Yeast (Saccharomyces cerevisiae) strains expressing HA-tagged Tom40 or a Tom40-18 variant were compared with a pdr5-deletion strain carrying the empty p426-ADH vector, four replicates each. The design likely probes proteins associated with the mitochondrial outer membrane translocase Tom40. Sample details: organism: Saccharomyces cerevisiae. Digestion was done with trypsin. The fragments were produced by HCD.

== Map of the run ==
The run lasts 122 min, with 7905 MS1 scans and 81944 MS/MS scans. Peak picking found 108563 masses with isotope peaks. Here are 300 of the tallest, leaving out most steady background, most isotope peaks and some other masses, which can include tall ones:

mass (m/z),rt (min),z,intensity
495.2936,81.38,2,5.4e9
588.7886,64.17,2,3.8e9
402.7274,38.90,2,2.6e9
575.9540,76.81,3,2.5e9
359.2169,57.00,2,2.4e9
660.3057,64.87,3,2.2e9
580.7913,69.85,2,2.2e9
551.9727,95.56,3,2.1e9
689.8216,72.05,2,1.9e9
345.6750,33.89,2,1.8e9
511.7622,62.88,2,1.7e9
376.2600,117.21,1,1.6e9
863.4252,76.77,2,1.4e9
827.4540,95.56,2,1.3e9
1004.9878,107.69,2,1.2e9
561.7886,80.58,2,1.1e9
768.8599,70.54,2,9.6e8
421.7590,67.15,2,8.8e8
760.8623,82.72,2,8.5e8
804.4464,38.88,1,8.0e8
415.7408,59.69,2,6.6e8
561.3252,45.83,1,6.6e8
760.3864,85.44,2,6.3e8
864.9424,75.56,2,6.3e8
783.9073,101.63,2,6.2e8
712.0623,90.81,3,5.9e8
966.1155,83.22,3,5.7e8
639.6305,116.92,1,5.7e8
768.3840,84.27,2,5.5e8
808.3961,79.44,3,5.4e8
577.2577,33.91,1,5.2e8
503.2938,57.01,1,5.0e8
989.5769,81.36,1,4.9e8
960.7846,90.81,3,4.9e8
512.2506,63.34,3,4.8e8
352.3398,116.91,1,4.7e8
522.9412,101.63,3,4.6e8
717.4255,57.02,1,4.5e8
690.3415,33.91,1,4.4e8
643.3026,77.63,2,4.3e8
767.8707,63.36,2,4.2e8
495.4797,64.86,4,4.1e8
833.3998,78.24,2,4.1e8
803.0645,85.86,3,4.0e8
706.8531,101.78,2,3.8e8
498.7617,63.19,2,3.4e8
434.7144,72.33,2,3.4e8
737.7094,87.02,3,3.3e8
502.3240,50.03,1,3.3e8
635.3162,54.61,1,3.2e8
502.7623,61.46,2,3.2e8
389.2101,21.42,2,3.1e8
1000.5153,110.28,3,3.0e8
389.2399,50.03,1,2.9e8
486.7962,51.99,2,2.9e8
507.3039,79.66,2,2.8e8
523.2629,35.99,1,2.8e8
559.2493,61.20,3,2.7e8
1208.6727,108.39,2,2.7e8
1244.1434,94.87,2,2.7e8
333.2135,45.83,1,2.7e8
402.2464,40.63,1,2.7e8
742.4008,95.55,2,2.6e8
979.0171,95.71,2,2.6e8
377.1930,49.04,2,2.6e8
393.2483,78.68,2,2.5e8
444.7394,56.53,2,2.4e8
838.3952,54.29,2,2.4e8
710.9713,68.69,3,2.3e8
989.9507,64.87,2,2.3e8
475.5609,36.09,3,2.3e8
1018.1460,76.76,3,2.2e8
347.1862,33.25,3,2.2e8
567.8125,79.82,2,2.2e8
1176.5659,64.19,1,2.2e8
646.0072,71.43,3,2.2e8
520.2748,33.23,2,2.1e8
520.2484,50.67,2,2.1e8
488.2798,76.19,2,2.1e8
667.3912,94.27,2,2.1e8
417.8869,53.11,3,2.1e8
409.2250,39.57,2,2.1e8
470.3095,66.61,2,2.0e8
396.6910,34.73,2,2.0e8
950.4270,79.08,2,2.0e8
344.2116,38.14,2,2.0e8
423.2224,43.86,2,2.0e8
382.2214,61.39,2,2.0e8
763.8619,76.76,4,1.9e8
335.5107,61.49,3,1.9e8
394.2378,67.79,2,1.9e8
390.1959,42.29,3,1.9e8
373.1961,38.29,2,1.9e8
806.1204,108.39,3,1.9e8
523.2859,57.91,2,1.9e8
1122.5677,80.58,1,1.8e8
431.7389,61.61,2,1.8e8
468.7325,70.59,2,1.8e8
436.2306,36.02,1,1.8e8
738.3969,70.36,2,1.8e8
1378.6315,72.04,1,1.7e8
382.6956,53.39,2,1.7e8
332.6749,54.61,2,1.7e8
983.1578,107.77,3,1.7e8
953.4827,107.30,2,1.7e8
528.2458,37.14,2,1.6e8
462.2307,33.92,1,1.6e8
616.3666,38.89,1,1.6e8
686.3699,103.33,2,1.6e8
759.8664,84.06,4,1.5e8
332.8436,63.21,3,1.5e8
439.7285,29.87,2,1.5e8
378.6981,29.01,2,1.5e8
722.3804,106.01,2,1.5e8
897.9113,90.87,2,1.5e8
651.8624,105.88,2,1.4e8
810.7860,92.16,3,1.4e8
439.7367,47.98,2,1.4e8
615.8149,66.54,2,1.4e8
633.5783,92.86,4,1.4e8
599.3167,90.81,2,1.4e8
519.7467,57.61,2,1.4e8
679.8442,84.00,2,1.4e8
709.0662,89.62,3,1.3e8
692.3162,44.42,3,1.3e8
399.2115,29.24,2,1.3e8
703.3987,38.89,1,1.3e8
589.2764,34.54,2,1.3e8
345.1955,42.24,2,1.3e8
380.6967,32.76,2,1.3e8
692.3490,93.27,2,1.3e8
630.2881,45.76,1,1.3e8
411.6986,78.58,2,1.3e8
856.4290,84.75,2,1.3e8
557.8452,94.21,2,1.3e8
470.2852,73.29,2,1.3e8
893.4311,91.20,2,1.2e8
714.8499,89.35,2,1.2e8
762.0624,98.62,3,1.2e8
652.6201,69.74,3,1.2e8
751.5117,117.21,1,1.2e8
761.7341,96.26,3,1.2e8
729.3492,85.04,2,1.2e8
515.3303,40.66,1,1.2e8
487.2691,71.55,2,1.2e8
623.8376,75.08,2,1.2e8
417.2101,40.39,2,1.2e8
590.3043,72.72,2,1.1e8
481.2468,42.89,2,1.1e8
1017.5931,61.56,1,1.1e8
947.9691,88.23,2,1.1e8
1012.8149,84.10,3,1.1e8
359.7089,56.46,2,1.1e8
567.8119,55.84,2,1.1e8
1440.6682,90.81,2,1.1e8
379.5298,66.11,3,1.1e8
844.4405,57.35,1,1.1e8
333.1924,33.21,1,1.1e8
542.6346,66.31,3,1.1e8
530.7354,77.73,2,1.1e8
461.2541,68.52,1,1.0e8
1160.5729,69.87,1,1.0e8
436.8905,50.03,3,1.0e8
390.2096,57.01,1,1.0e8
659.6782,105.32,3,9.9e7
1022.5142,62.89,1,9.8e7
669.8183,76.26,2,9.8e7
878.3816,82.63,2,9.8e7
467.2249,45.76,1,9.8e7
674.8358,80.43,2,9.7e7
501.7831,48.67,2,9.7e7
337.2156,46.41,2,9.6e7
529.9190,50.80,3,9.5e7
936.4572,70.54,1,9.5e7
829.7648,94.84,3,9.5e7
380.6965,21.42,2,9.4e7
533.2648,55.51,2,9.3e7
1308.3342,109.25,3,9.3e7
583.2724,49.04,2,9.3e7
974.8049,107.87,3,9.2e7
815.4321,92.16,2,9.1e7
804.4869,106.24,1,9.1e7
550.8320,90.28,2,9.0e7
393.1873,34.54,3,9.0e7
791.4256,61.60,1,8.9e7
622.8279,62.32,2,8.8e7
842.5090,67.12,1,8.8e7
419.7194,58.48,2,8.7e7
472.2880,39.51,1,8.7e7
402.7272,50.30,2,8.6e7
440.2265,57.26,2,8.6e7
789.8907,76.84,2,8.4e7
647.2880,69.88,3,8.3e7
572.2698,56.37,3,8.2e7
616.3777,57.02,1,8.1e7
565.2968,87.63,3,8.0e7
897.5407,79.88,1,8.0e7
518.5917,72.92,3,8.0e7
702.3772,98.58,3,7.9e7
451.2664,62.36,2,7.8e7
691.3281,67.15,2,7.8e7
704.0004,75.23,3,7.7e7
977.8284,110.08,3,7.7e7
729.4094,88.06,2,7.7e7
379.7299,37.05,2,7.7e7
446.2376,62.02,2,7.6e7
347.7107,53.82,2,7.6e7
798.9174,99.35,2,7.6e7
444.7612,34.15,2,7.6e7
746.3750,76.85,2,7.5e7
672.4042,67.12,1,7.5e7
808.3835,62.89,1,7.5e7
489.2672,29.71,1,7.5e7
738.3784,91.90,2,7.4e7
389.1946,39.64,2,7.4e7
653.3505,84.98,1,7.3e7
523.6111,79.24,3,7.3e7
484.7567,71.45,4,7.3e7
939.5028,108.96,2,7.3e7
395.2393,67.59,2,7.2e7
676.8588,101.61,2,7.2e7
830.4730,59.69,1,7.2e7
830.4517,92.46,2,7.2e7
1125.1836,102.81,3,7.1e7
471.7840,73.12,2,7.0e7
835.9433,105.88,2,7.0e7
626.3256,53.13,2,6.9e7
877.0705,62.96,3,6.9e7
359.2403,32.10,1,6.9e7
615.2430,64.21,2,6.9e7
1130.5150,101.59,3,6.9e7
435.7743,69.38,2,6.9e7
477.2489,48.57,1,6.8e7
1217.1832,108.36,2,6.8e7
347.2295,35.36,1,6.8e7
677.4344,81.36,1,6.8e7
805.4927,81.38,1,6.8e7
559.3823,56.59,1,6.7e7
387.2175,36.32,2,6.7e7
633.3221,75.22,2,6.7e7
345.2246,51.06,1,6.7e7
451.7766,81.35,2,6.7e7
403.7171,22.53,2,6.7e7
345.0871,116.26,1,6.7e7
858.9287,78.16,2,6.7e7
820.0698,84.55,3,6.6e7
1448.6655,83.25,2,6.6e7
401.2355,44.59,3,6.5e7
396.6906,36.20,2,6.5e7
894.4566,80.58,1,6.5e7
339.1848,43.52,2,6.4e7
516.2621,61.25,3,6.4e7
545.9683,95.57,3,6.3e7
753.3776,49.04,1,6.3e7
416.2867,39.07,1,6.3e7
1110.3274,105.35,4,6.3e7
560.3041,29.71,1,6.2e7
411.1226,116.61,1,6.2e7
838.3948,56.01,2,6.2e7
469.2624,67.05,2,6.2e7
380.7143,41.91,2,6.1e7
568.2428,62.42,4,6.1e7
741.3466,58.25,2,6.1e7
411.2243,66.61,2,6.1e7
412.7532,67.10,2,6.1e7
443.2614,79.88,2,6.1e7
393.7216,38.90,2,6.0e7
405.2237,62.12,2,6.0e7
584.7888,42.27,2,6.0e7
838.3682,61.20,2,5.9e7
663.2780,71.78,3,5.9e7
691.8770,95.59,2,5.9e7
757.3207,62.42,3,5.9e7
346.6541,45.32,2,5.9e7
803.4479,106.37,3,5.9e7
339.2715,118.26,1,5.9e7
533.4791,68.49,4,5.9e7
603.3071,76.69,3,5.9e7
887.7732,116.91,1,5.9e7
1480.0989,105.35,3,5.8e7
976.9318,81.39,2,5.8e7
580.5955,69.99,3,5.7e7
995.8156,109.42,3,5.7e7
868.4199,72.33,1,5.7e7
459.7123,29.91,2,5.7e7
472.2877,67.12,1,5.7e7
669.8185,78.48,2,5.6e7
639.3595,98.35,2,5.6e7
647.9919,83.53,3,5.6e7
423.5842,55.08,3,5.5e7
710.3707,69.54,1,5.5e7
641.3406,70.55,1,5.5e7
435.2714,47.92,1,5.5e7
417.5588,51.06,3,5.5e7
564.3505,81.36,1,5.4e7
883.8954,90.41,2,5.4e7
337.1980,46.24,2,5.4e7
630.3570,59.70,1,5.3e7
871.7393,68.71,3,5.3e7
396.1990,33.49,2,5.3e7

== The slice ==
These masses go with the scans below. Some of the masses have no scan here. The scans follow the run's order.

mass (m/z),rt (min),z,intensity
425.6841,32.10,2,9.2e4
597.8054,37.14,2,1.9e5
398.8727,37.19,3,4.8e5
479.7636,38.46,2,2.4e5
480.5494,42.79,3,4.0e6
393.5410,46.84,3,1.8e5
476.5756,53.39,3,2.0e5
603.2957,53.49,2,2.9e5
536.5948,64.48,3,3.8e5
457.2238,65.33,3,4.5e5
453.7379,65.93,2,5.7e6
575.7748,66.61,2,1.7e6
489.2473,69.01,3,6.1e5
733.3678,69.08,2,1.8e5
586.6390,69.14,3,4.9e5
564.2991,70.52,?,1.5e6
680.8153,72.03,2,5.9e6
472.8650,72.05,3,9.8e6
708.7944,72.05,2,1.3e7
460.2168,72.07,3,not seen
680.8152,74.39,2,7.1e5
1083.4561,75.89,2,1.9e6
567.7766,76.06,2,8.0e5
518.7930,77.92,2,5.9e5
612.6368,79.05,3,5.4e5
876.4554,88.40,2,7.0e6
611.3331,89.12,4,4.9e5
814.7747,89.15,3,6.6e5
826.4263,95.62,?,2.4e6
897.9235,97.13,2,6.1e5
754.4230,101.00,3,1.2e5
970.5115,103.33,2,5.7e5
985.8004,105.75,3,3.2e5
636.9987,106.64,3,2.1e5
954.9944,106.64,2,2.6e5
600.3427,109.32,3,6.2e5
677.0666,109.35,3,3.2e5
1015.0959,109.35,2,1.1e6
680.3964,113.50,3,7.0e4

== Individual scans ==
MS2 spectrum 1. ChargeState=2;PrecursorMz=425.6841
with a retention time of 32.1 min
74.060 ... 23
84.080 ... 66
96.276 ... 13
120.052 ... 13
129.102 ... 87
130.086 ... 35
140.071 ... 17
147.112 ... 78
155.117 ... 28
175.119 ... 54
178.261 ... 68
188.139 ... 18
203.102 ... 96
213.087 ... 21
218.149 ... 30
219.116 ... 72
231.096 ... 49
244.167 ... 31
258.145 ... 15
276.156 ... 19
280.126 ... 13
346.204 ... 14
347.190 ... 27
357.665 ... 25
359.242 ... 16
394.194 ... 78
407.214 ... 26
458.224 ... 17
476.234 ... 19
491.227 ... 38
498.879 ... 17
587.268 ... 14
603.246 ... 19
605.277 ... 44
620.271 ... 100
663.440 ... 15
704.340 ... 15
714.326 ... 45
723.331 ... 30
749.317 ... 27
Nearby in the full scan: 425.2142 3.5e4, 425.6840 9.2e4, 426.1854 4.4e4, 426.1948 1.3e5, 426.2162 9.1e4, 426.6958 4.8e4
Annotation: none
Best hit: not identified

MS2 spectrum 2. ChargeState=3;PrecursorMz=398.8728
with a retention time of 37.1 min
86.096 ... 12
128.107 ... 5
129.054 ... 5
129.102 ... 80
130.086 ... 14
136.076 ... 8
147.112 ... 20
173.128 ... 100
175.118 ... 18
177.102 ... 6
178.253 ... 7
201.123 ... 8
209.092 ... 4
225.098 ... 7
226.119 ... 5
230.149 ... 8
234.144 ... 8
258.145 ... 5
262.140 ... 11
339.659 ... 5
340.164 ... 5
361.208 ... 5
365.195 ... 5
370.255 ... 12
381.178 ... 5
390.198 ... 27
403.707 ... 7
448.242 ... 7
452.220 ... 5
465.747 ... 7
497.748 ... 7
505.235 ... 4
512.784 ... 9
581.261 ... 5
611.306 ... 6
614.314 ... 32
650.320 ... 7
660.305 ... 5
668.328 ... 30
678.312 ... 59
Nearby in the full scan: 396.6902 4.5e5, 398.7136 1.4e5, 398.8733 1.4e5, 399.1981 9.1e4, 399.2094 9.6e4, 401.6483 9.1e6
Annotation:
147.112,y1 +K
234.144,y2 +S
381.178,y3 +M[+15.9949]
452.220,y4 +A
581.261,y5 +E
678.312,y6 +P
339.659,y6²⁺
403.707,y7²⁺ +K
497.748,y9²⁺ +ST
201.123,b2 +SI
129.102,y1-H2O
130.086,y1-NH3
614.314,y6-CH4SO
660.305,y6-H2O
465.747,y9-CH4SO²⁺
173.128,a2
230.149,int(TK)
86.096,imm. L/I
Best hit: SISTKPEAM[+15.9949]SK
P(correct): 99%

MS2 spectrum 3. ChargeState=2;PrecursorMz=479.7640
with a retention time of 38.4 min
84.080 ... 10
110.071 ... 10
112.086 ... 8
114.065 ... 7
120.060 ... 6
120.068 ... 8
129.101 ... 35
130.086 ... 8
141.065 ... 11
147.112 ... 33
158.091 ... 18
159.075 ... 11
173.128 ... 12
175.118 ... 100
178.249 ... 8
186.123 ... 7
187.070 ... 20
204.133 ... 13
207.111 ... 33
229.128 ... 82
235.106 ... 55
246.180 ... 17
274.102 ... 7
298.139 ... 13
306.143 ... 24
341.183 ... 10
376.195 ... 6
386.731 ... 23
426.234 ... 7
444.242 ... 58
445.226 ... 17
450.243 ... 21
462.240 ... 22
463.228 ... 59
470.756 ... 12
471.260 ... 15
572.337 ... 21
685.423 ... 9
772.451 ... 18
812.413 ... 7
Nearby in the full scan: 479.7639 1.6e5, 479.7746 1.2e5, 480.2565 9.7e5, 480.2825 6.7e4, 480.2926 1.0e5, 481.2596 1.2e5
Annotation:
147.112,y1 +K
444.242,y4 +PAE
572.337,y5 +K
685.423,y6 +I
772.451,y7 +S
386.731,y7²⁺
187.070,b2 +AD
274.102,b3 +S
812.413,b8
129.101,y1-H2O
130.086,y1-NH3
426.234,y4-H2O
159.075,a2
470.756,parent-H2O²⁺
298.139,int(PAE)
84.080,imm. K-NH3
Best hit: ADSIKPAEK
P(correct): 99%

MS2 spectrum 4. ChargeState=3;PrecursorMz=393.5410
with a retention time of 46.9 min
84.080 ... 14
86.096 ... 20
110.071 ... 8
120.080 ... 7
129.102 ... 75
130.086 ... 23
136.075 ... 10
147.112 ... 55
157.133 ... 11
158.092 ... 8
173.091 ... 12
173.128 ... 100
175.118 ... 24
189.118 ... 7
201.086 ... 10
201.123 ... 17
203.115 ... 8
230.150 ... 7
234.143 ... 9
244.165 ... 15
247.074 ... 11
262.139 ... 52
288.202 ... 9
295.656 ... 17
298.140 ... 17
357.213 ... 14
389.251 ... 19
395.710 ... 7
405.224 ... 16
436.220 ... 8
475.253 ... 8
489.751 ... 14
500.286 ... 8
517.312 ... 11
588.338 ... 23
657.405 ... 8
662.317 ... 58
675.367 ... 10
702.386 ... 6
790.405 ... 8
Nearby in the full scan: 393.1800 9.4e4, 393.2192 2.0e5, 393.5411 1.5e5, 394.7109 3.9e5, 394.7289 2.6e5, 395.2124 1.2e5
Relative to scan 2, the neutral mass is about 16.00 Da lighter. The peaks in common include that scan's b2, y1 and y2. Shifted by that mass, divided by the ion's charge: scan 2's y4 to 436.220, y6 to 662.317, y7²⁺ to 395.710, y9²⁺ to 489.751.
Annotation:
147.112,y1 +K
234.143,y2 +S
436.220,y4 +AM
662.317,y6 +PE
790.405,y7 +K
395.710,y7²⁺
489.751,y9²⁺ +ST
201.123,b2 +SI
129.102,y1-H2O
130.086,y1-NH3
173.128,a2
173.091,int(EA-CO)
201.086,int(EA)
230.150,int(TK)
298.140,int(PEA)
84.080,imm. K-NH3
86.096,imm. L/I
Best hit: SISTKPEAMSK
P(correct): 99%

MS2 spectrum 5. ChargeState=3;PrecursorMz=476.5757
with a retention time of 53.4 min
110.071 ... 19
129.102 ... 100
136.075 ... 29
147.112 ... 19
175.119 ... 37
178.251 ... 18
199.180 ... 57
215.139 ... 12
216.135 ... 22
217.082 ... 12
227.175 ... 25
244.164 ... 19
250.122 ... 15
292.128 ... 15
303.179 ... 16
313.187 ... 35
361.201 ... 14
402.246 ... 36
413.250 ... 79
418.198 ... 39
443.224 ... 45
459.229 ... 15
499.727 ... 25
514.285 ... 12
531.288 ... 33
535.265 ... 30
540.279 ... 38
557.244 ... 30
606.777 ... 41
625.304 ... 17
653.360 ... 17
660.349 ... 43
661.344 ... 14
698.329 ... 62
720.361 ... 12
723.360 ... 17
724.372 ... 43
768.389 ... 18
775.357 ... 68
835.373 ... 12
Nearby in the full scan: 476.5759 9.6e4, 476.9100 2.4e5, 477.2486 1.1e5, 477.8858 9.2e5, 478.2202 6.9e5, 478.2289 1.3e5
Annotation:
175.119,y1 +R
303.179,y2 +Q
402.246,y3 +V
531.288,y4 +E
775.357,y6 +DE
443.224,b5
540.279,b6 +P
653.360,b7 +I
768.389,b8 +D
Best hit: GGAKEPIDEEVQR
P(correct): 99%

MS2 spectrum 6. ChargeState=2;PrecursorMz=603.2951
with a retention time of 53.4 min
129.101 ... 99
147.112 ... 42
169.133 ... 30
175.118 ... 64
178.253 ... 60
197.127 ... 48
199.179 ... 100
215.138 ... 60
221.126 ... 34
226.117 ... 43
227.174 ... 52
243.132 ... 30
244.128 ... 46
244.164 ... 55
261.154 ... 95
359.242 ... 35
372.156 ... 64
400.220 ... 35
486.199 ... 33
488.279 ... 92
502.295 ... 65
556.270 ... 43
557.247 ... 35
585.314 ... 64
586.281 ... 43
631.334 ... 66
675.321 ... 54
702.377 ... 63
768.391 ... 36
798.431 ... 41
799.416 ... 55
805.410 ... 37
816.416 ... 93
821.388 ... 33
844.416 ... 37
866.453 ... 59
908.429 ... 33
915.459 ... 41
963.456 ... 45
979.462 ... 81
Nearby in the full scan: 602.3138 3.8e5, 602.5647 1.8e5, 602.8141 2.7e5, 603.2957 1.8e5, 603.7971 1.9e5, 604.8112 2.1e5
Annotation:
147.112,y1 +K
261.154,y2 +N
502.295,y4 +LQ
631.334,y5 +E
702.377,y6 +A
816.416,y7 +N
963.456,y8 +M[+15.9949]
243.132,b2 +EL
129.101,y1-H2O
244.128,y2-NH3
372.156,b3-H2O
486.199,b4-H2O
215.138,a2
Best hit: ELM[+15.9949]NAELQNK
P(correct): 99%

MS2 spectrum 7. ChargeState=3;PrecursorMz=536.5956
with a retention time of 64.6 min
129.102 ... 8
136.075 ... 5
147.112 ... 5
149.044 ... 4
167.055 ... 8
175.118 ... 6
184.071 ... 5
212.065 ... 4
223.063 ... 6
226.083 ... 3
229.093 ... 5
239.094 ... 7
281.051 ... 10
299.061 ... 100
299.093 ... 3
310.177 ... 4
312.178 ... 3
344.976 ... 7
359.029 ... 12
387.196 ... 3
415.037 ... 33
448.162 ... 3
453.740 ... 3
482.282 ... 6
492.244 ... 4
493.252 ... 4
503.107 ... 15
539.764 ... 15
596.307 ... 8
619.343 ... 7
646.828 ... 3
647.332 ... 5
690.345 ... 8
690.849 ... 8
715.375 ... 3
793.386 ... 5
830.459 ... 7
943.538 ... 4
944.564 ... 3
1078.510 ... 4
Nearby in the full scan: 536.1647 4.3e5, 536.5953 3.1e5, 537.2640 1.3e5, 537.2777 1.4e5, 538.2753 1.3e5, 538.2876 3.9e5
Annotation:
175.118,y1 +R
312.178,y2 +H
482.282,y4 +GI
619.343,y5 +H
310.177,y5²⁺
793.386,y6 +C[+71.0371]
453.740,y7²⁺ +L
1078.510,y9 +GD
539.764,y9²⁺
596.307,y10²⁺ +I
646.828,y11²⁺ +T
690.345,y12²⁺ +S
229.093,b2 +NN
212.065,b2-NH3
299.093,b3-NH3
690.849,y12²⁺ isotope
Best hit: NNSTIGDLC[+71.0371]HGIHR
P(correct): 90%

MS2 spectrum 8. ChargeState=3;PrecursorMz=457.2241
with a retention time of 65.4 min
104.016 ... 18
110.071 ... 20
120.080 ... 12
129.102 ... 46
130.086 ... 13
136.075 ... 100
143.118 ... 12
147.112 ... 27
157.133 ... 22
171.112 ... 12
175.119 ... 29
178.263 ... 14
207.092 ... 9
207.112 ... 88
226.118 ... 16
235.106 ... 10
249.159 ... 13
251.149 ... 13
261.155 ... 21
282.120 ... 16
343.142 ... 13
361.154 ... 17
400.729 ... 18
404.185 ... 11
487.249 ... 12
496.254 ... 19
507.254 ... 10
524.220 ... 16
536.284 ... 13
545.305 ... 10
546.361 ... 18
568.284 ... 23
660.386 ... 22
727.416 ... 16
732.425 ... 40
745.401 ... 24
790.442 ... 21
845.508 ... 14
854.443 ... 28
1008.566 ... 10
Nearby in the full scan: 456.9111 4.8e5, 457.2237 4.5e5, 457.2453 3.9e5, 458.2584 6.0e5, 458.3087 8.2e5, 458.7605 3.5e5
Annotation:
147.112,y1 +K
261.155,y2 +N
507.254,y4 +M[+15.9949]V
854.443,y7 +SFI
496.254,y8²⁺ +H
568.284,y10²⁺ +SG
235.106,b2 +AY
129.102,y1-H2O
130.086,y1-NH3
790.442,y7-CH4SO
487.249,y8-H2O²⁺
536.284,y10-CH4SO²⁺
361.154,b4-H2O
207.112,a2
282.120,int(SGH)
110.071,imm. H
120.080,imm. F
136.075,imm. Y
Best hit: AYSGHSFIM[+15.9949]VNK
P(correct): 99%

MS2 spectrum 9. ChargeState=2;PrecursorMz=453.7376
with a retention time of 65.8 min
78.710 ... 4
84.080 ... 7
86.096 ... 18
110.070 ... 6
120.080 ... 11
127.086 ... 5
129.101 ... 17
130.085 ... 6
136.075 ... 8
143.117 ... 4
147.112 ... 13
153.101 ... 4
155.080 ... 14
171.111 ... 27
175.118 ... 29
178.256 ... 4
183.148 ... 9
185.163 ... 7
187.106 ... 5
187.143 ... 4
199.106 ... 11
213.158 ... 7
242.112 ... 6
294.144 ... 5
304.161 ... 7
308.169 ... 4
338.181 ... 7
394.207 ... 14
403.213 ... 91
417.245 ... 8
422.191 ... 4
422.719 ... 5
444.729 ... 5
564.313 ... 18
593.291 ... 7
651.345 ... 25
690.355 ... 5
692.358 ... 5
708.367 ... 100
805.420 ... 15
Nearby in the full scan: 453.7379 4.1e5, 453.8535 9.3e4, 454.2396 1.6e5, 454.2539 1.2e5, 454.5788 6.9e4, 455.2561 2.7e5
Annotation:
175.118,y1 +R
304.161,y2 +E
417.245,y3 +I
564.313,y4 +F
651.345,y5 +S
708.367,y6 +G
805.420,y7 +P
403.213,y7²⁺
199.106,b2 +TP
690.355,y6-H2O
394.207,y7-H2O²⁺
171.111,a2
444.729,parent-H2O²⁺
127.086,int(PG-CO)
155.080,int(PG)
242.112,int(PGS)
86.096,imm. L/I
120.080,imm. F
Best hit: TPGSFIER
P(correct): 99%

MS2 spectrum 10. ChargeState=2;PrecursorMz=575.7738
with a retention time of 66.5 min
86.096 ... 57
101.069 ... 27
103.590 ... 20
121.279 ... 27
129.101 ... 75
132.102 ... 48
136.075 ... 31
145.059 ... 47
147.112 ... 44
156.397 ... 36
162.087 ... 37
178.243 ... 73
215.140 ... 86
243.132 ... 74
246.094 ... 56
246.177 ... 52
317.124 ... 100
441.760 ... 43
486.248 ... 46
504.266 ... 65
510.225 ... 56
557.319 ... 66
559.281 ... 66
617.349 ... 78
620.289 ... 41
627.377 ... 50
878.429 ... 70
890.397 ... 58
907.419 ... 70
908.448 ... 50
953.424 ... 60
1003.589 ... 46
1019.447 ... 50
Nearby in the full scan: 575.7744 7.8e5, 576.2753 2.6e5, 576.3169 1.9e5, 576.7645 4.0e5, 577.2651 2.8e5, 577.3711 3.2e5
Annotation:
132.102,y1 +L
504.266,y4 +KDE
617.349,y5 +L
878.429,y7 +NM[+15.9949]
145.059,b2 +SG
890.397,b8
1019.447,b9 +E
510.225,b9²⁺
243.132,y2-H2O
486.248,y4-H2O
86.096,imm. L/I
Best hit: SGQNM[+15.9949]LKDEL
P(correct): 99%

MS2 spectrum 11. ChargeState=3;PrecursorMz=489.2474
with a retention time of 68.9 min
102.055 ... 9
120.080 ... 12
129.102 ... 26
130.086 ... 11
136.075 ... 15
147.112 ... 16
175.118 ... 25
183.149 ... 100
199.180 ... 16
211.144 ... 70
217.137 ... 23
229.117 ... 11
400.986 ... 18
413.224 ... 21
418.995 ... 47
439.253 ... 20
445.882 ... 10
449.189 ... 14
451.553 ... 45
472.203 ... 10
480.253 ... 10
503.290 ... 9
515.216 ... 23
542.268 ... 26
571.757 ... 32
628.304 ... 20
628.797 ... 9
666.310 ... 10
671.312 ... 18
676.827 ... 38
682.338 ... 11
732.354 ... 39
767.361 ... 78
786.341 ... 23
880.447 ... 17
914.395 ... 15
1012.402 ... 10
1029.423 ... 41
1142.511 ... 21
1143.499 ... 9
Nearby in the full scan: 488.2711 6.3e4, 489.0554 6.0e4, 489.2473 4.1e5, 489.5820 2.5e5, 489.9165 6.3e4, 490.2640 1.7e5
Annotation:
175.118,y1 +R
413.224,y3 +TH
542.268,y4 +E
671.312,y5 +E
786.341,y6 +D
914.395,y7 +Q
1029.423,y8 +D
515.216,y8²⁺
1142.511,y9 +I
571.757,y9²⁺
628.304,y10²⁺ +L
676.827,y11²⁺ +P
451.553,y11³⁺
211.144,b2 +IP
449.189,y7-NH3²⁺
1012.402,y8-NH3
183.149,a2
229.117,int(ID)
439.253,int(PLID)
472.203,int(IDQD)
682.338,int(PLIDQD)
102.055,imm. E
Best hit: IPLIDQDEETHR
P(correct): 99%

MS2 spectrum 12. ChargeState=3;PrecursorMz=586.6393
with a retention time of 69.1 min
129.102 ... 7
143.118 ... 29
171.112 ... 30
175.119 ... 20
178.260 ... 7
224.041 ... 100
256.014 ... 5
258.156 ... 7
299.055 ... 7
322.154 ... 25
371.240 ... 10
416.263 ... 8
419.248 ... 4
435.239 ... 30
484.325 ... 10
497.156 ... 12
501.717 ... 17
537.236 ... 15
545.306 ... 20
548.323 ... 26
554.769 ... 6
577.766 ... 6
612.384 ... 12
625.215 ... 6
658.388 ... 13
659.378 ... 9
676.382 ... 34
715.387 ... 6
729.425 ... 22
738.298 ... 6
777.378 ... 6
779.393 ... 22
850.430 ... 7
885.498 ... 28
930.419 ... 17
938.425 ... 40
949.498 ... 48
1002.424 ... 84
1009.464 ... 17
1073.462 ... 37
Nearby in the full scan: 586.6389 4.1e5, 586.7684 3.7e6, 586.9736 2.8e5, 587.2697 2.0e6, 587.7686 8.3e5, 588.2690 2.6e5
Annotation:
175.119,y1 +R
416.263,y3 +IQ
545.306,y4 +E
658.388,y5 +L
729.425,y6 +A
930.419,b9
Best hit: AAQTDKDEAVALEIQR
P(correct): 90%

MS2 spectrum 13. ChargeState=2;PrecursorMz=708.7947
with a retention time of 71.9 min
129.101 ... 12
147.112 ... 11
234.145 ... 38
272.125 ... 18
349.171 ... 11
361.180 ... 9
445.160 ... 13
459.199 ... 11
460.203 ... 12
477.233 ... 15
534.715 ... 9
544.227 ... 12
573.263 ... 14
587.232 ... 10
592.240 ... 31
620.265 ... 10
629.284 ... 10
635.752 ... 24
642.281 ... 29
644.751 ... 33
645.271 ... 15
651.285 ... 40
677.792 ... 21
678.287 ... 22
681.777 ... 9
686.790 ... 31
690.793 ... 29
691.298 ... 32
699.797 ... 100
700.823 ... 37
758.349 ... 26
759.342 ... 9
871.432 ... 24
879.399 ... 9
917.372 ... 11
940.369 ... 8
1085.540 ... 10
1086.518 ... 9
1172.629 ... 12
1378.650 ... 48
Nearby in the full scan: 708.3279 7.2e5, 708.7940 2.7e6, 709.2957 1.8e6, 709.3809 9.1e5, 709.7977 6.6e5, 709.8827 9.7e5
Annotation:
147.112,y1 +K
234.145,y2 +S
349.171,y3 +D
477.233,y4 +Q
879.399,y8
651.285,y12²⁺
272.125,b3 +DGV
940.369,b9
129.101,y1-H2O
460.203,y4-NH3
642.281,y12-H2O²⁺
699.797,parent-H2O²⁺
Best hit: DGVLDSVTDQDSK with a calcium ion in place of two protons (+37.947 Da) (unlocalised)
P(correct): 90%

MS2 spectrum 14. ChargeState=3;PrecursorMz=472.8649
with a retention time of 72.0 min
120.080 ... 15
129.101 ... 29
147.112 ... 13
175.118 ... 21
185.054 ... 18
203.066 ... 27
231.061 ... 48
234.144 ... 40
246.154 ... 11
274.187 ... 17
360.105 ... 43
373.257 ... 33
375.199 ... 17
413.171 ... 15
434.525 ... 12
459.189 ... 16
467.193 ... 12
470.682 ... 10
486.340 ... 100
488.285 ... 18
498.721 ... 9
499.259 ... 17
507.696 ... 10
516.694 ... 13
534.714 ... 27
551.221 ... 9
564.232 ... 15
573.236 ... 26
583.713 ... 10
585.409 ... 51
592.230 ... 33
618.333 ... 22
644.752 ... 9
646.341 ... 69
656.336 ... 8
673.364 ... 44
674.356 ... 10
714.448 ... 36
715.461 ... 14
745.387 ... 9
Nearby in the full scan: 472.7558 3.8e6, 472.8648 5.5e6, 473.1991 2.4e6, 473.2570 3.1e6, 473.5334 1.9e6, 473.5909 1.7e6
Annotation:
147.112,y1 +K
234.144,y2 +S
516.694,y9²⁺
573.236,y10²⁺ +L
434.525,y12³⁺ +GV
129.101,y1-H2O
507.696,y9-H2O²⁺
564.232,y10-H2O²⁺
467.193,parent-NH3³⁺
Best hit: DGVLDSVTDQDSK with a calcium ion in place of two protons (+37.947 Da) (unlocalised)
P(correct): 40%
Other contenders: something else (60%)

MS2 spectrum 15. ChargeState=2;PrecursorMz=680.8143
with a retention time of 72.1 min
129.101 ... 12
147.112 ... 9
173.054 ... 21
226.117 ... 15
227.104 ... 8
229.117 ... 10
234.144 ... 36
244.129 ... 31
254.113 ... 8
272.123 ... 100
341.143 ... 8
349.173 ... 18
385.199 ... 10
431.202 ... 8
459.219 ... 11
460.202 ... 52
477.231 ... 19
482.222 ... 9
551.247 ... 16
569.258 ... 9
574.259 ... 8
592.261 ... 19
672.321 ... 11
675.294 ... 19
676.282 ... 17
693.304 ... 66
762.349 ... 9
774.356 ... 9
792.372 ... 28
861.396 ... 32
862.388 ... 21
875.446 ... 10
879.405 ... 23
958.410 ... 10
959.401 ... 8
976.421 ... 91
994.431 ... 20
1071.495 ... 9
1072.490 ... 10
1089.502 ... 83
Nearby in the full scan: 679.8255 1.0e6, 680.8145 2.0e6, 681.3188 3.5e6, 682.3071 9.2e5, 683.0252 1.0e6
Against scan 13, this peptide measures about 55.96 Da lighter. Shared peaks include scan 13's b3, y1, y2, y3, y4 and y8.
Annotation:
147.112,y1 +K
234.144,y2 +S
349.173,y3 +D
477.231,y4 +Q
592.261,y5 +D
693.304,y6 +T
792.372,y7 +V
879.405,y8 +S
976.421,y9 +D[-18.0106]
1089.502,y10 +L
173.054,b2 +DG
272.123,b3 +V
482.222,b5 +LD[-18.0106]
569.258,b6 +S
129.101,y1-H2O
459.219,y4-H2O
460.202,y4-NH3
675.294,y6-H2O
676.282,y6-NH3
774.356,y7-H2O
861.396,y8-H2O
862.388,y8-NH3
431.202,y8-H2O²⁺
958.410,y9-H2O
959.401,y9-NH3
1071.495,y10-H2O
1072.490,y10-NH3
254.113,b3-H2O
551.247,b6-H2O
994.431,b10-H2O
244.129,a3
Best hit: DGVLD[-18.0106]SVTDQDSK
P(correct): 70%
Other contenders: DGVLDS[-18.0106]VTDQDSK (20%)
Localization is not certain.

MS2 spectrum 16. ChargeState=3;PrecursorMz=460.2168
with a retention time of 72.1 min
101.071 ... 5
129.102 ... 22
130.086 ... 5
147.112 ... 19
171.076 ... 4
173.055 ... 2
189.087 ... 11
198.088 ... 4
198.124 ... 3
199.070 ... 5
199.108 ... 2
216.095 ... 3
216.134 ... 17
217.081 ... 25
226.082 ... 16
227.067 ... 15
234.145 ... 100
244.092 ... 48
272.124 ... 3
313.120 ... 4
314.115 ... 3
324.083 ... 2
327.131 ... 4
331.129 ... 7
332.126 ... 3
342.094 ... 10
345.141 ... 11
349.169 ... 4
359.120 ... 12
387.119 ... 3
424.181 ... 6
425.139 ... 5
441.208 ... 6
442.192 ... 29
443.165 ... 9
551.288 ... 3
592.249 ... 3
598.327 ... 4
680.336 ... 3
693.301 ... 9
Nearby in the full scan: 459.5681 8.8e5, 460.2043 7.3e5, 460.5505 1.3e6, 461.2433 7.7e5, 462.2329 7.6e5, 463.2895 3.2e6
Relative to scan 13, this peptide measures about 37.95 Da lighter. The peaks in common include that scan's b3, y1, y2 and y3.
Annotation:
147.112,y1 +K
234.145,y2 +S
349.169,y3 +D
592.249,y5 +DQ
693.301,y6 +T
173.055,b2 +DG
272.124,b3 +V
129.102,y1-H2O
130.086,y1-NH3
216.134,y2-H2O
327.131,int(TDQ-H2O)
345.141,int(TDQ)
359.120,int(DQD)
101.071,imm. Q
Best hit: DGVLDSVTDQDSK
P(correct): 99%

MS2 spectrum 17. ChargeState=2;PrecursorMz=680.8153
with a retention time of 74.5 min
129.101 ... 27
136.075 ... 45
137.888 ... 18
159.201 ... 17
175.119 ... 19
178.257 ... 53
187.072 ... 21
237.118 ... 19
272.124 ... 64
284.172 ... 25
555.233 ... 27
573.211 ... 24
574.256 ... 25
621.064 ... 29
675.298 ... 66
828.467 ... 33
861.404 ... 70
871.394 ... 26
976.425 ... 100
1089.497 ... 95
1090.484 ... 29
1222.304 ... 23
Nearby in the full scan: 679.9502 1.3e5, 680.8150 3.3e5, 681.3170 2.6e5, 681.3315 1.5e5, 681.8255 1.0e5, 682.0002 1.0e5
Annotation:
574.256,y5
675.298,y6 +T
861.404,y8 +SV
976.425,y9 +D
1089.497,y10 +L
272.124,b3 +DGV
129.101,y1-H2O
Best hit: DGVLDSVTD[-18.0106]QDSK
P(correct): 10%
Other contenders: DGVLDSVTDQD[-18.0106]SK (10%); DGVLDSVTDQDS[-18.0106]K (10%); something else (70%)
Localization is not certain.

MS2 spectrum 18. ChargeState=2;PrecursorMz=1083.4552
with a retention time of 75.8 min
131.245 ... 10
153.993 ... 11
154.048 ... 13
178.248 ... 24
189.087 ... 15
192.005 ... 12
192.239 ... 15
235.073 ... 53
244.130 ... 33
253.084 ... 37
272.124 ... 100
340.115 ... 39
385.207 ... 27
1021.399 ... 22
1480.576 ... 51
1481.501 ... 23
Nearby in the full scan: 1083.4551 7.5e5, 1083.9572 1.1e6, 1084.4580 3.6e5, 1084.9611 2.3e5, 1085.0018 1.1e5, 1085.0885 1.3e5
Compared with scan 16, this peptide measures about 787.27 Da heavier. Recurring here: that scan's b3. Moved by the same mass: scan 16's y2 to 1021.399 (y9 here), y6 to 1480.576 (y13 here).
Annotation:
253.084,y2 +M[+15.9949]S
340.115,y3 +S
1021.399,y9
1480.576,y13
272.124,b3 +DGV
385.207,b4 +L
189.087,y2-CH4SO
235.073,y2-H2O
244.130,a3
Best hit: DGVLDSVTDQDSKDSTYSM[+15.9949]S
P(correct): 90%

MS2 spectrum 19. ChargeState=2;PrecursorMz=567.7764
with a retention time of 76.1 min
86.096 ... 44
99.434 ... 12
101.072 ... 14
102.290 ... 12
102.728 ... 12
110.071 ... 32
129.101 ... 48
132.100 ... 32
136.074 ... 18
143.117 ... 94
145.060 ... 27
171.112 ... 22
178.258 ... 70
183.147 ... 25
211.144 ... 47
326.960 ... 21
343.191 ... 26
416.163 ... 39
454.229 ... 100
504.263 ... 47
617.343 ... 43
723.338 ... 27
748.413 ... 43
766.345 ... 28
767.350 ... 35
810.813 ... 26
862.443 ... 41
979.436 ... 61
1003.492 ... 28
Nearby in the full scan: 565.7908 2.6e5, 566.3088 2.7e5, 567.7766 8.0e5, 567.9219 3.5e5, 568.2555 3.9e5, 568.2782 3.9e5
Relative to scan 10, this peptide measures about 15.99 Da lighter. Shared peaks include that scan's b2, y1, y4 and y5. Moved by the same mass: scan 10's y7 to 862.443.
Annotation:
132.100,y1 +L
504.263,y4 +KDE
617.343,y5 +L
862.443,y7 +NM
145.060,b2 +SG
86.096,imm. L/I
101.072,imm. Q
Best hit: SGQNMLKDEL
P(correct): 99%

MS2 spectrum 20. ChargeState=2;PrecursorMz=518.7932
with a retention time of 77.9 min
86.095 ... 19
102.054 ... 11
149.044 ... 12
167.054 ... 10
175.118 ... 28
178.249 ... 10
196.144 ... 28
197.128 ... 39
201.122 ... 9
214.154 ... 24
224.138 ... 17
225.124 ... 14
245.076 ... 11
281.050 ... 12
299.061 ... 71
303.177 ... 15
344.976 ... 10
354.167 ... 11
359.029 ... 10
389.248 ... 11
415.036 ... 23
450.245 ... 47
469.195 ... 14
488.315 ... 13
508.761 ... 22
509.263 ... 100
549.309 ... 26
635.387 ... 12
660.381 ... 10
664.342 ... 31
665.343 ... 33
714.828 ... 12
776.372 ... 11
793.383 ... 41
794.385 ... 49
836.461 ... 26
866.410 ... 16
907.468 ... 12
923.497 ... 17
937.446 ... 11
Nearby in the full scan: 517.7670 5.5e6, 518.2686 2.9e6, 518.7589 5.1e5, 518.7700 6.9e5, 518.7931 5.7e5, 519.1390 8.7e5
Annotation:
175.118,y1 +R
389.248,y3 +TI
488.315,y4 +V
635.387,y5 +F
836.461,y7 +SN
923.497,y8 +S
201.122,b2 +LS
86.095,imm. L/I
Best hit: LSSNFVTIR
P(correct): 90%
Likely co-fragmented peptide: QLEDVFQR, 2+, precursor 517.77. Ions: y2 303.177, y3 450.245, y4 549.309, y5 664.342, y6 793.383

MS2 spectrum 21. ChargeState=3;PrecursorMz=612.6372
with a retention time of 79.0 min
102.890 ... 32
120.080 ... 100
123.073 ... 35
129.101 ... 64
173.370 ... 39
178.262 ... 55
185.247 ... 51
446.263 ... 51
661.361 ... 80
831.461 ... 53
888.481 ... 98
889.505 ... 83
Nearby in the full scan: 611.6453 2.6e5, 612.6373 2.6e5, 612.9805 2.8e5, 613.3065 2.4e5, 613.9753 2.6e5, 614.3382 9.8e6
Annotation:
446.263,y4
661.361,y6 +QS
831.461,y8 +AV
888.481,y9 +G
129.101,y1-H2O
120.080,imm. F
Best hit: EQC[+71.0371]QGALFGAVQSPTTK
P(correct): 90%

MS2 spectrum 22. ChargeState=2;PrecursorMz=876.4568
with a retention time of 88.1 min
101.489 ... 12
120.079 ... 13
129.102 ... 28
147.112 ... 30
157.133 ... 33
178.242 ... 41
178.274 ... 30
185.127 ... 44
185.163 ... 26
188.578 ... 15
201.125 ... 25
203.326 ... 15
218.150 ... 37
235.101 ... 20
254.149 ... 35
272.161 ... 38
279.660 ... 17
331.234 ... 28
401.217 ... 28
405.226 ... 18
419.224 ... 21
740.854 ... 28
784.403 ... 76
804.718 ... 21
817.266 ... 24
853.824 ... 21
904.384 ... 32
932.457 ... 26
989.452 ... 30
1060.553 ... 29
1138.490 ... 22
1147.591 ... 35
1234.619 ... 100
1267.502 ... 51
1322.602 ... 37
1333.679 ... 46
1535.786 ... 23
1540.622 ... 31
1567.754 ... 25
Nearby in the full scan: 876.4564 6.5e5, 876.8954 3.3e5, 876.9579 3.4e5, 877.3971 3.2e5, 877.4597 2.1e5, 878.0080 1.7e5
Annotation:
147.112,y1 +K
218.150,y2 +A
331.234,y3 +L
932.457,y8
1060.553,y9 +K
1147.591,y10 +S
1234.619,y11 +S
1333.679,y12 +V
1567.754,y14 +SF
784.403,y14²⁺
185.127,b2 +AI
272.161,b3 +S
419.224,b4 +F
1322.602,b12
129.102,y1-H2O
201.125,y2-NH3
254.149,b3-H2O
401.217,b4-H2O
157.133,a2
120.079,imm. F
Best hit: AISFVSSKEDEEVLAK
P(correct): 99%

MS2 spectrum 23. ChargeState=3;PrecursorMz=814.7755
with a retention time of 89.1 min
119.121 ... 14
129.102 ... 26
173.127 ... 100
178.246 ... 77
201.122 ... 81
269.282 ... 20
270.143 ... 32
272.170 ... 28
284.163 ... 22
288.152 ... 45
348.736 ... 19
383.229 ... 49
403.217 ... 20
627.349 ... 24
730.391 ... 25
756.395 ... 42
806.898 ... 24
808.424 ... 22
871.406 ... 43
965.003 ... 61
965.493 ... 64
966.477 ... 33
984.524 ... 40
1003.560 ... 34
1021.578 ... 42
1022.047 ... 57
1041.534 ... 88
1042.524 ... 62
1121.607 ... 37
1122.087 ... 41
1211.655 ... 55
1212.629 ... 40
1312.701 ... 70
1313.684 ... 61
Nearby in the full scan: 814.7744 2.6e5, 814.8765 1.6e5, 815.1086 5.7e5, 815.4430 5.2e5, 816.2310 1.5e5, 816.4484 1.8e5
Annotation:
272.170,y2 +PR
627.349,y5 +NLQ
756.395,y6 +E
984.524,y8 +LD
1041.534,y9 +G
1211.655,y11 +GL
1312.701,y12 +T
965.003,y18²⁺
1121.607,y21²⁺ +SLI
201.122,b2 +SL
288.152,b3 +S
965.493,b19²⁺
1022.047,b20²⁺ +L
270.143,b3-H2O
383.229,b4-H2O
173.127,a2
Best hit: SLSLIAAHSHITGLGLDENLQPR
P(correct): 99%

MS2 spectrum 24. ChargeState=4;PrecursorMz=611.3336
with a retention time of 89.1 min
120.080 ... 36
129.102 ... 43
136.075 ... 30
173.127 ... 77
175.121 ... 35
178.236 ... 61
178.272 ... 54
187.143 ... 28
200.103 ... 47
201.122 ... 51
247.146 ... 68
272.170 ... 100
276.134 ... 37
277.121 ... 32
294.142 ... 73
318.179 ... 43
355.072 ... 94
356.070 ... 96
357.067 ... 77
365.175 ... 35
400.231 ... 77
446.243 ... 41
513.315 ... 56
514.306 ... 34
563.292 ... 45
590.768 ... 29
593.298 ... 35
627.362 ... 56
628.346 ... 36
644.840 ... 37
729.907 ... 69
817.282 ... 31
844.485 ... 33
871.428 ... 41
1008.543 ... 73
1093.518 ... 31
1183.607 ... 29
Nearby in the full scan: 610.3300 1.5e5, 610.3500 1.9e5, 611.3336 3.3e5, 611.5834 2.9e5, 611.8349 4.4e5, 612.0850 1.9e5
Same neutral mass as scan 23, in a different charge state and at about the same time. Recurring here: that scan's b2, y2 and y5.
Annotation:
175.121,y1 +R
272.170,y2 +P
400.231,y3 +Q
513.315,y4 +L
627.362,y5 +N
871.428,y7 +DE
201.122,b2 +SL
729.907,b15²⁺
173.127,a2
Best hit: SLSLIAAHSHITGLGLDENLQPR
P(correct): 90%

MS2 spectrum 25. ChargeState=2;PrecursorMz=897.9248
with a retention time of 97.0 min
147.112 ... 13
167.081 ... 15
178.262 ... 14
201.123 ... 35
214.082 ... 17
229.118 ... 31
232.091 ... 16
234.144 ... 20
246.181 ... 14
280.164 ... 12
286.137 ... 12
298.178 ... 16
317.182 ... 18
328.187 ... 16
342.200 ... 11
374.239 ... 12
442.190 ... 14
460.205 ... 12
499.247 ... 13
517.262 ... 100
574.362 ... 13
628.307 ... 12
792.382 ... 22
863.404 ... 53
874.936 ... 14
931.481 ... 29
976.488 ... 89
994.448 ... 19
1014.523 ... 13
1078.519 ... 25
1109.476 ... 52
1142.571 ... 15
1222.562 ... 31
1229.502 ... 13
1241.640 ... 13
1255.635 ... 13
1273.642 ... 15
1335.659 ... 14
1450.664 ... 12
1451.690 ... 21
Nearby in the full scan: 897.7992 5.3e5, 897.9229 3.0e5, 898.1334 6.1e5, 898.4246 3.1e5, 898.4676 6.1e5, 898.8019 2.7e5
Annotation:
147.112,y1 +K
234.144,y2 +S
517.262,y5 +PGE
994.448,y9
1109.476,y10 +D
1222.562,y11 +L
1335.659,y12 +L
1450.664,y13 +D
232.091,b3 +SSG
460.205,b5 +ID
499.247,y5-H2O
214.082,b3-H2O
442.190,b5-H2O
342.200,int(IDL)
Best hit: SSGIDLLDFDSQPGESK
P(correct): 99%

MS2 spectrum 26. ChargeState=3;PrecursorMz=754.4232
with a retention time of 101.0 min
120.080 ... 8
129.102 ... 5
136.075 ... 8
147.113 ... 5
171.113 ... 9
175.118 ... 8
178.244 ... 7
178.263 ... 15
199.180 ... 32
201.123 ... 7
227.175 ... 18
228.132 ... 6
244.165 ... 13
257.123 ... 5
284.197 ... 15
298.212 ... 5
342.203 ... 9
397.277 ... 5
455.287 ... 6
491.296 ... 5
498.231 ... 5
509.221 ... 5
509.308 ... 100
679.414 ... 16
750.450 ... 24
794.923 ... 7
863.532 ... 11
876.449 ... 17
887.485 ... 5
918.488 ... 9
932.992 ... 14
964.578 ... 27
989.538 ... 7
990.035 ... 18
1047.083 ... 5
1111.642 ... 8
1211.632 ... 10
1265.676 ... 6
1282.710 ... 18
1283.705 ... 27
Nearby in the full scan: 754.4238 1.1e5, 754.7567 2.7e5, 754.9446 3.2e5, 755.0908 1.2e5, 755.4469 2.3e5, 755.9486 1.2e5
Annotation:
147.113,y1 +K
918.488,y9
1211.632,y12 +GHV
794.923,y15²⁺ +TLY
876.449,y16²⁺ +Y
932.992,y17²⁺ +I
989.538,y18²⁺ +I
171.113,b2 +VA
284.197,b3 +I
397.277,b4 +I
129.102,y1-H2O
298.212,int(AII)
136.075,imm. Y
Best hit: VAIIIYTLYGHVAATAEAEKK
P(correct): 90%

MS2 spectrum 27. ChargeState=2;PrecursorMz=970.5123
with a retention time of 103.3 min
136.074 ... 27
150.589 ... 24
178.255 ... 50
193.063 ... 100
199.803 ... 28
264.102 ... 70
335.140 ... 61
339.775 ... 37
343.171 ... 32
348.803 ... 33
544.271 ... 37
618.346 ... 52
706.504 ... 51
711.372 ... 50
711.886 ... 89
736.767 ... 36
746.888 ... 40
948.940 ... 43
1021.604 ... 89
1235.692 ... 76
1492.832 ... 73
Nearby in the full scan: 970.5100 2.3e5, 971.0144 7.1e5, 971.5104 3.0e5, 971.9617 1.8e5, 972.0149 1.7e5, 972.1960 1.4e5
Annotation:
193.063,y1 +C[+71.0371]
264.102,y2 +A
335.140,y3 +A
706.504,b6
1021.604,b9 +AED
1235.692,b11 +VD
618.346,b11²⁺
711.372,b13²⁺ +GE
Best hit: RPLLIIAEDVDGEALAAC[+71.0371]
P(correct): 90%

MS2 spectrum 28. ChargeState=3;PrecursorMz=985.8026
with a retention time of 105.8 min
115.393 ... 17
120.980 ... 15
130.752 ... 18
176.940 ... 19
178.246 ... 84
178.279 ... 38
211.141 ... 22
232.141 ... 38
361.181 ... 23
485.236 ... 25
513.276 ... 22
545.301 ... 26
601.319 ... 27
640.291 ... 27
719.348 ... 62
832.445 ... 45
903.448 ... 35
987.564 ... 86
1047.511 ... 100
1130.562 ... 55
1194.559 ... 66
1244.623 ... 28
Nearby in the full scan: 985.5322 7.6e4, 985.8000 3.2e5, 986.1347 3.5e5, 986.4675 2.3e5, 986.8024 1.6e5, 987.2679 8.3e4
Annotation:
232.141,y2 +GR
361.181,y3 +E
545.301,y5 +AL
719.348,y6 +C[+71.0371]
1047.511,y10
1194.559,y11 +M[+15.9949]
1130.562,y11-CH4SO
Best hit: ELLNEYGFDGDNAPIIM[+15.9949]GSALC[+71.0371]ALEGR
P(correct): 90%

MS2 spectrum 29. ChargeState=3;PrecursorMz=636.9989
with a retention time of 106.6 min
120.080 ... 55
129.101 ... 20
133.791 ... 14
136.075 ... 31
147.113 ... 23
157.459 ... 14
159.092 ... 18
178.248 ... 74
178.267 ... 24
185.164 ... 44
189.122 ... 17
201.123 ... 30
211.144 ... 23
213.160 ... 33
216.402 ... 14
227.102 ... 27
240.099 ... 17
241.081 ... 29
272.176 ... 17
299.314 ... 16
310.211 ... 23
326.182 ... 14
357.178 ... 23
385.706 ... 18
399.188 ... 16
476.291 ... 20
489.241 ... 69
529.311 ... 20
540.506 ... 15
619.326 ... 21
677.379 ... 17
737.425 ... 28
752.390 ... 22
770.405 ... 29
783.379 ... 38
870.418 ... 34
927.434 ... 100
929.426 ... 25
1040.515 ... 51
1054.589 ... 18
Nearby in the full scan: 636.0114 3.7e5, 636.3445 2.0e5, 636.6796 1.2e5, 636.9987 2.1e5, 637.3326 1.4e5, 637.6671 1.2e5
Annotation:
489.241,y4
783.379,y6 +FF
870.418,y7 +S
927.434,y8 +G
1040.515,y9 +I
213.160,b2 +VI
770.405,b7
752.390,b7-H2O
185.164,a2
357.178,int(EQV)
120.080,imm. F
Best hit: VIEQVNSVIGSFFANER
P(correct): 90%

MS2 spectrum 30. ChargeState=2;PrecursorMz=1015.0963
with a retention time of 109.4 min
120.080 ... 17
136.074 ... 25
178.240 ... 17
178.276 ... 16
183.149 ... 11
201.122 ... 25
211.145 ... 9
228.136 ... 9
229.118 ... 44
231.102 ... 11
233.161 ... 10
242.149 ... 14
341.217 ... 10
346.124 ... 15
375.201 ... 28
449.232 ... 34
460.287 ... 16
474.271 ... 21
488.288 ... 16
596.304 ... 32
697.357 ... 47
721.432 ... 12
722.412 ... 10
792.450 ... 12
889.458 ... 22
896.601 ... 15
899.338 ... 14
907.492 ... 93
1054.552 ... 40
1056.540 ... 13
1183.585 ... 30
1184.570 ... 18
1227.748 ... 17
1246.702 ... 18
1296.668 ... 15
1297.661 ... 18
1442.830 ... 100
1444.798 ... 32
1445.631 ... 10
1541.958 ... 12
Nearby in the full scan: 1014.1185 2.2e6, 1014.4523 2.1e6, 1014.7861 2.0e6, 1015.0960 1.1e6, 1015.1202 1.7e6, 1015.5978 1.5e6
Annotation:
721.432,y7
792.450,y8 +A
1246.702,y14
1442.830,y16 +PV
242.149,b3 +IGA
341.217,b4 +V
488.288,b5 +F
460.287,a5
375.201,int(GAVF)
120.080,imm. F
136.074,imm. Y
Best hit: IGAVFVPVGGGGLIAGIGAYLK
P(correct): 90%

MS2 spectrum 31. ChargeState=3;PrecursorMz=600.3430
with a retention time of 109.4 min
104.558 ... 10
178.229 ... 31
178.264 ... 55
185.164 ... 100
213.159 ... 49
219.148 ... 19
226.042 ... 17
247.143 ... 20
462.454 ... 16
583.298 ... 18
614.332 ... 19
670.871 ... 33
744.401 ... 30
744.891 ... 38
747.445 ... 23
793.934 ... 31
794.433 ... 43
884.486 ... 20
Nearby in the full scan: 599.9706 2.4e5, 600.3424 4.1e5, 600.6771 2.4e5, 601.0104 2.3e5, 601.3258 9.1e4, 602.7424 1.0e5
Annotation:
747.445,y7
884.486,y8 +H
614.332,y11²⁺ +DEV
670.871,y12²⁺ +I
744.401,y13²⁺ +F
793.934,y14²⁺ +V
213.159,b2 +VI
185.164,a2
219.148,int(VF-CO)
247.143,int(VF)
794.433,y14²⁺ isotope
Best hit: VIVFIDEVHM[+15.9949]LLGLGK
P(correct): 90%

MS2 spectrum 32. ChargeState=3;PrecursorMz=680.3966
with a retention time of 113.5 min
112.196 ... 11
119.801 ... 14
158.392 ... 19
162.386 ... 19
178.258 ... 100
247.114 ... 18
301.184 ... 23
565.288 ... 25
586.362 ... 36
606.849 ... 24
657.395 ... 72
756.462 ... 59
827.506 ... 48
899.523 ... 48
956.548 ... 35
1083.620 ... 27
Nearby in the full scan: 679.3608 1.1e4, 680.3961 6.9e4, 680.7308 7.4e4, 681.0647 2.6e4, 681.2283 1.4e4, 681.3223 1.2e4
Annotation:
301.184,y3 +GPK
586.362,y6 +ATL
657.395,y7 +A
756.462,y8 +V
827.506,y9 +A
956.548,y10 +E
899.523,b9
606.849,b12²⁺ +LAE
Best hit: ASLLKGVETLAEAVAATLGPK
P(correct): 90%

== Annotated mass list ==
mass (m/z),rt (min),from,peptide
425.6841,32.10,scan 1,unknown
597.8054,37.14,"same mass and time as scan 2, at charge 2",SISTKPEAM[+15.9949]SK
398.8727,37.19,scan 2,SISTKPEAM[+15.9949]SK
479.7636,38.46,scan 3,ADSIKPAEK
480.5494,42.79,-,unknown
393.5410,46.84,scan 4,SISTKPEAMSK
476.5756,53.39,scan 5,GGAKEPIDEEVQR
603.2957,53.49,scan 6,ELM[+15.9949]NAELQNK
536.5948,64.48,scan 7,NNSTIGDLC[+71.0371]HGIHR
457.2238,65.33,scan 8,AYSGHSFIM[+15.9949]VNK
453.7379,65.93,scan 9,TPGSFIER
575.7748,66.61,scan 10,SGQNM[+15.9949]LKDEL
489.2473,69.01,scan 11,IPLIDQDEETHR
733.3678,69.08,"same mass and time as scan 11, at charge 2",IPLIDQDEETHR
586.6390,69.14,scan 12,AAQTDKDEAVALEIQR
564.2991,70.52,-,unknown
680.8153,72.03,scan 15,DGVLD[-18.0106]SVTDQDSK (site uncertain)
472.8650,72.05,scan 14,DGVLDSVTDQDSK + a calcium ion in place of two protons (+37.947 Da) (site open) (only a guess)
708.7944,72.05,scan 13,DGVLDSVTDQDSK + a calcium ion in place of two protons (+37.947 Da) (site open)
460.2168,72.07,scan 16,DGVLDSVTDQDSK
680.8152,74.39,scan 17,DGVLDSVTD[-18.0106]QDSK (only a guess)
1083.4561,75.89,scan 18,DGVLDSVTDQDSKDSTYSM[+15.9949]S
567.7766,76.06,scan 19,SGQNMLKDEL
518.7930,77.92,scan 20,LSSNFVTIR
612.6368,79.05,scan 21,EQC[+71.0371]QGALFGAVQSPTTK
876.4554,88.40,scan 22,AISFVSSKEDEEVLAK
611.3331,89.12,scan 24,SLSLIAAHSHITGLGLDENLQPR
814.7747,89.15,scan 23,SLSLIAAHSHITGLGLDENLQPR
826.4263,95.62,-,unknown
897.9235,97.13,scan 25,SSGIDLLDFDSQPGESK
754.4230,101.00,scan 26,VAIIIYTLYGHVAATAEAEKK
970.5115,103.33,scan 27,RPLLIIAEDVDGEALAAC[+71.0371]
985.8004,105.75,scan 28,ELLNEYGFDGDNAPIIM[+15.9949]GSALC[+71.0371]ALEGR
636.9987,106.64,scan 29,VIEQVNSVIGSFFANER
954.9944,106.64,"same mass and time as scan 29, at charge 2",VIEQVNSVIGSFFANER
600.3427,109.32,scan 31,VIVFIDEVHM[+15.9949]LLGLGK
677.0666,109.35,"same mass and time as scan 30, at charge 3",IGAVFVPVGGGGLIAGIGAYLK
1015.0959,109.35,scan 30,IGAVFVPVGGGGLIAGIGAYLK
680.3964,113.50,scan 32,ASLLKGVETLAEAVAATLGPK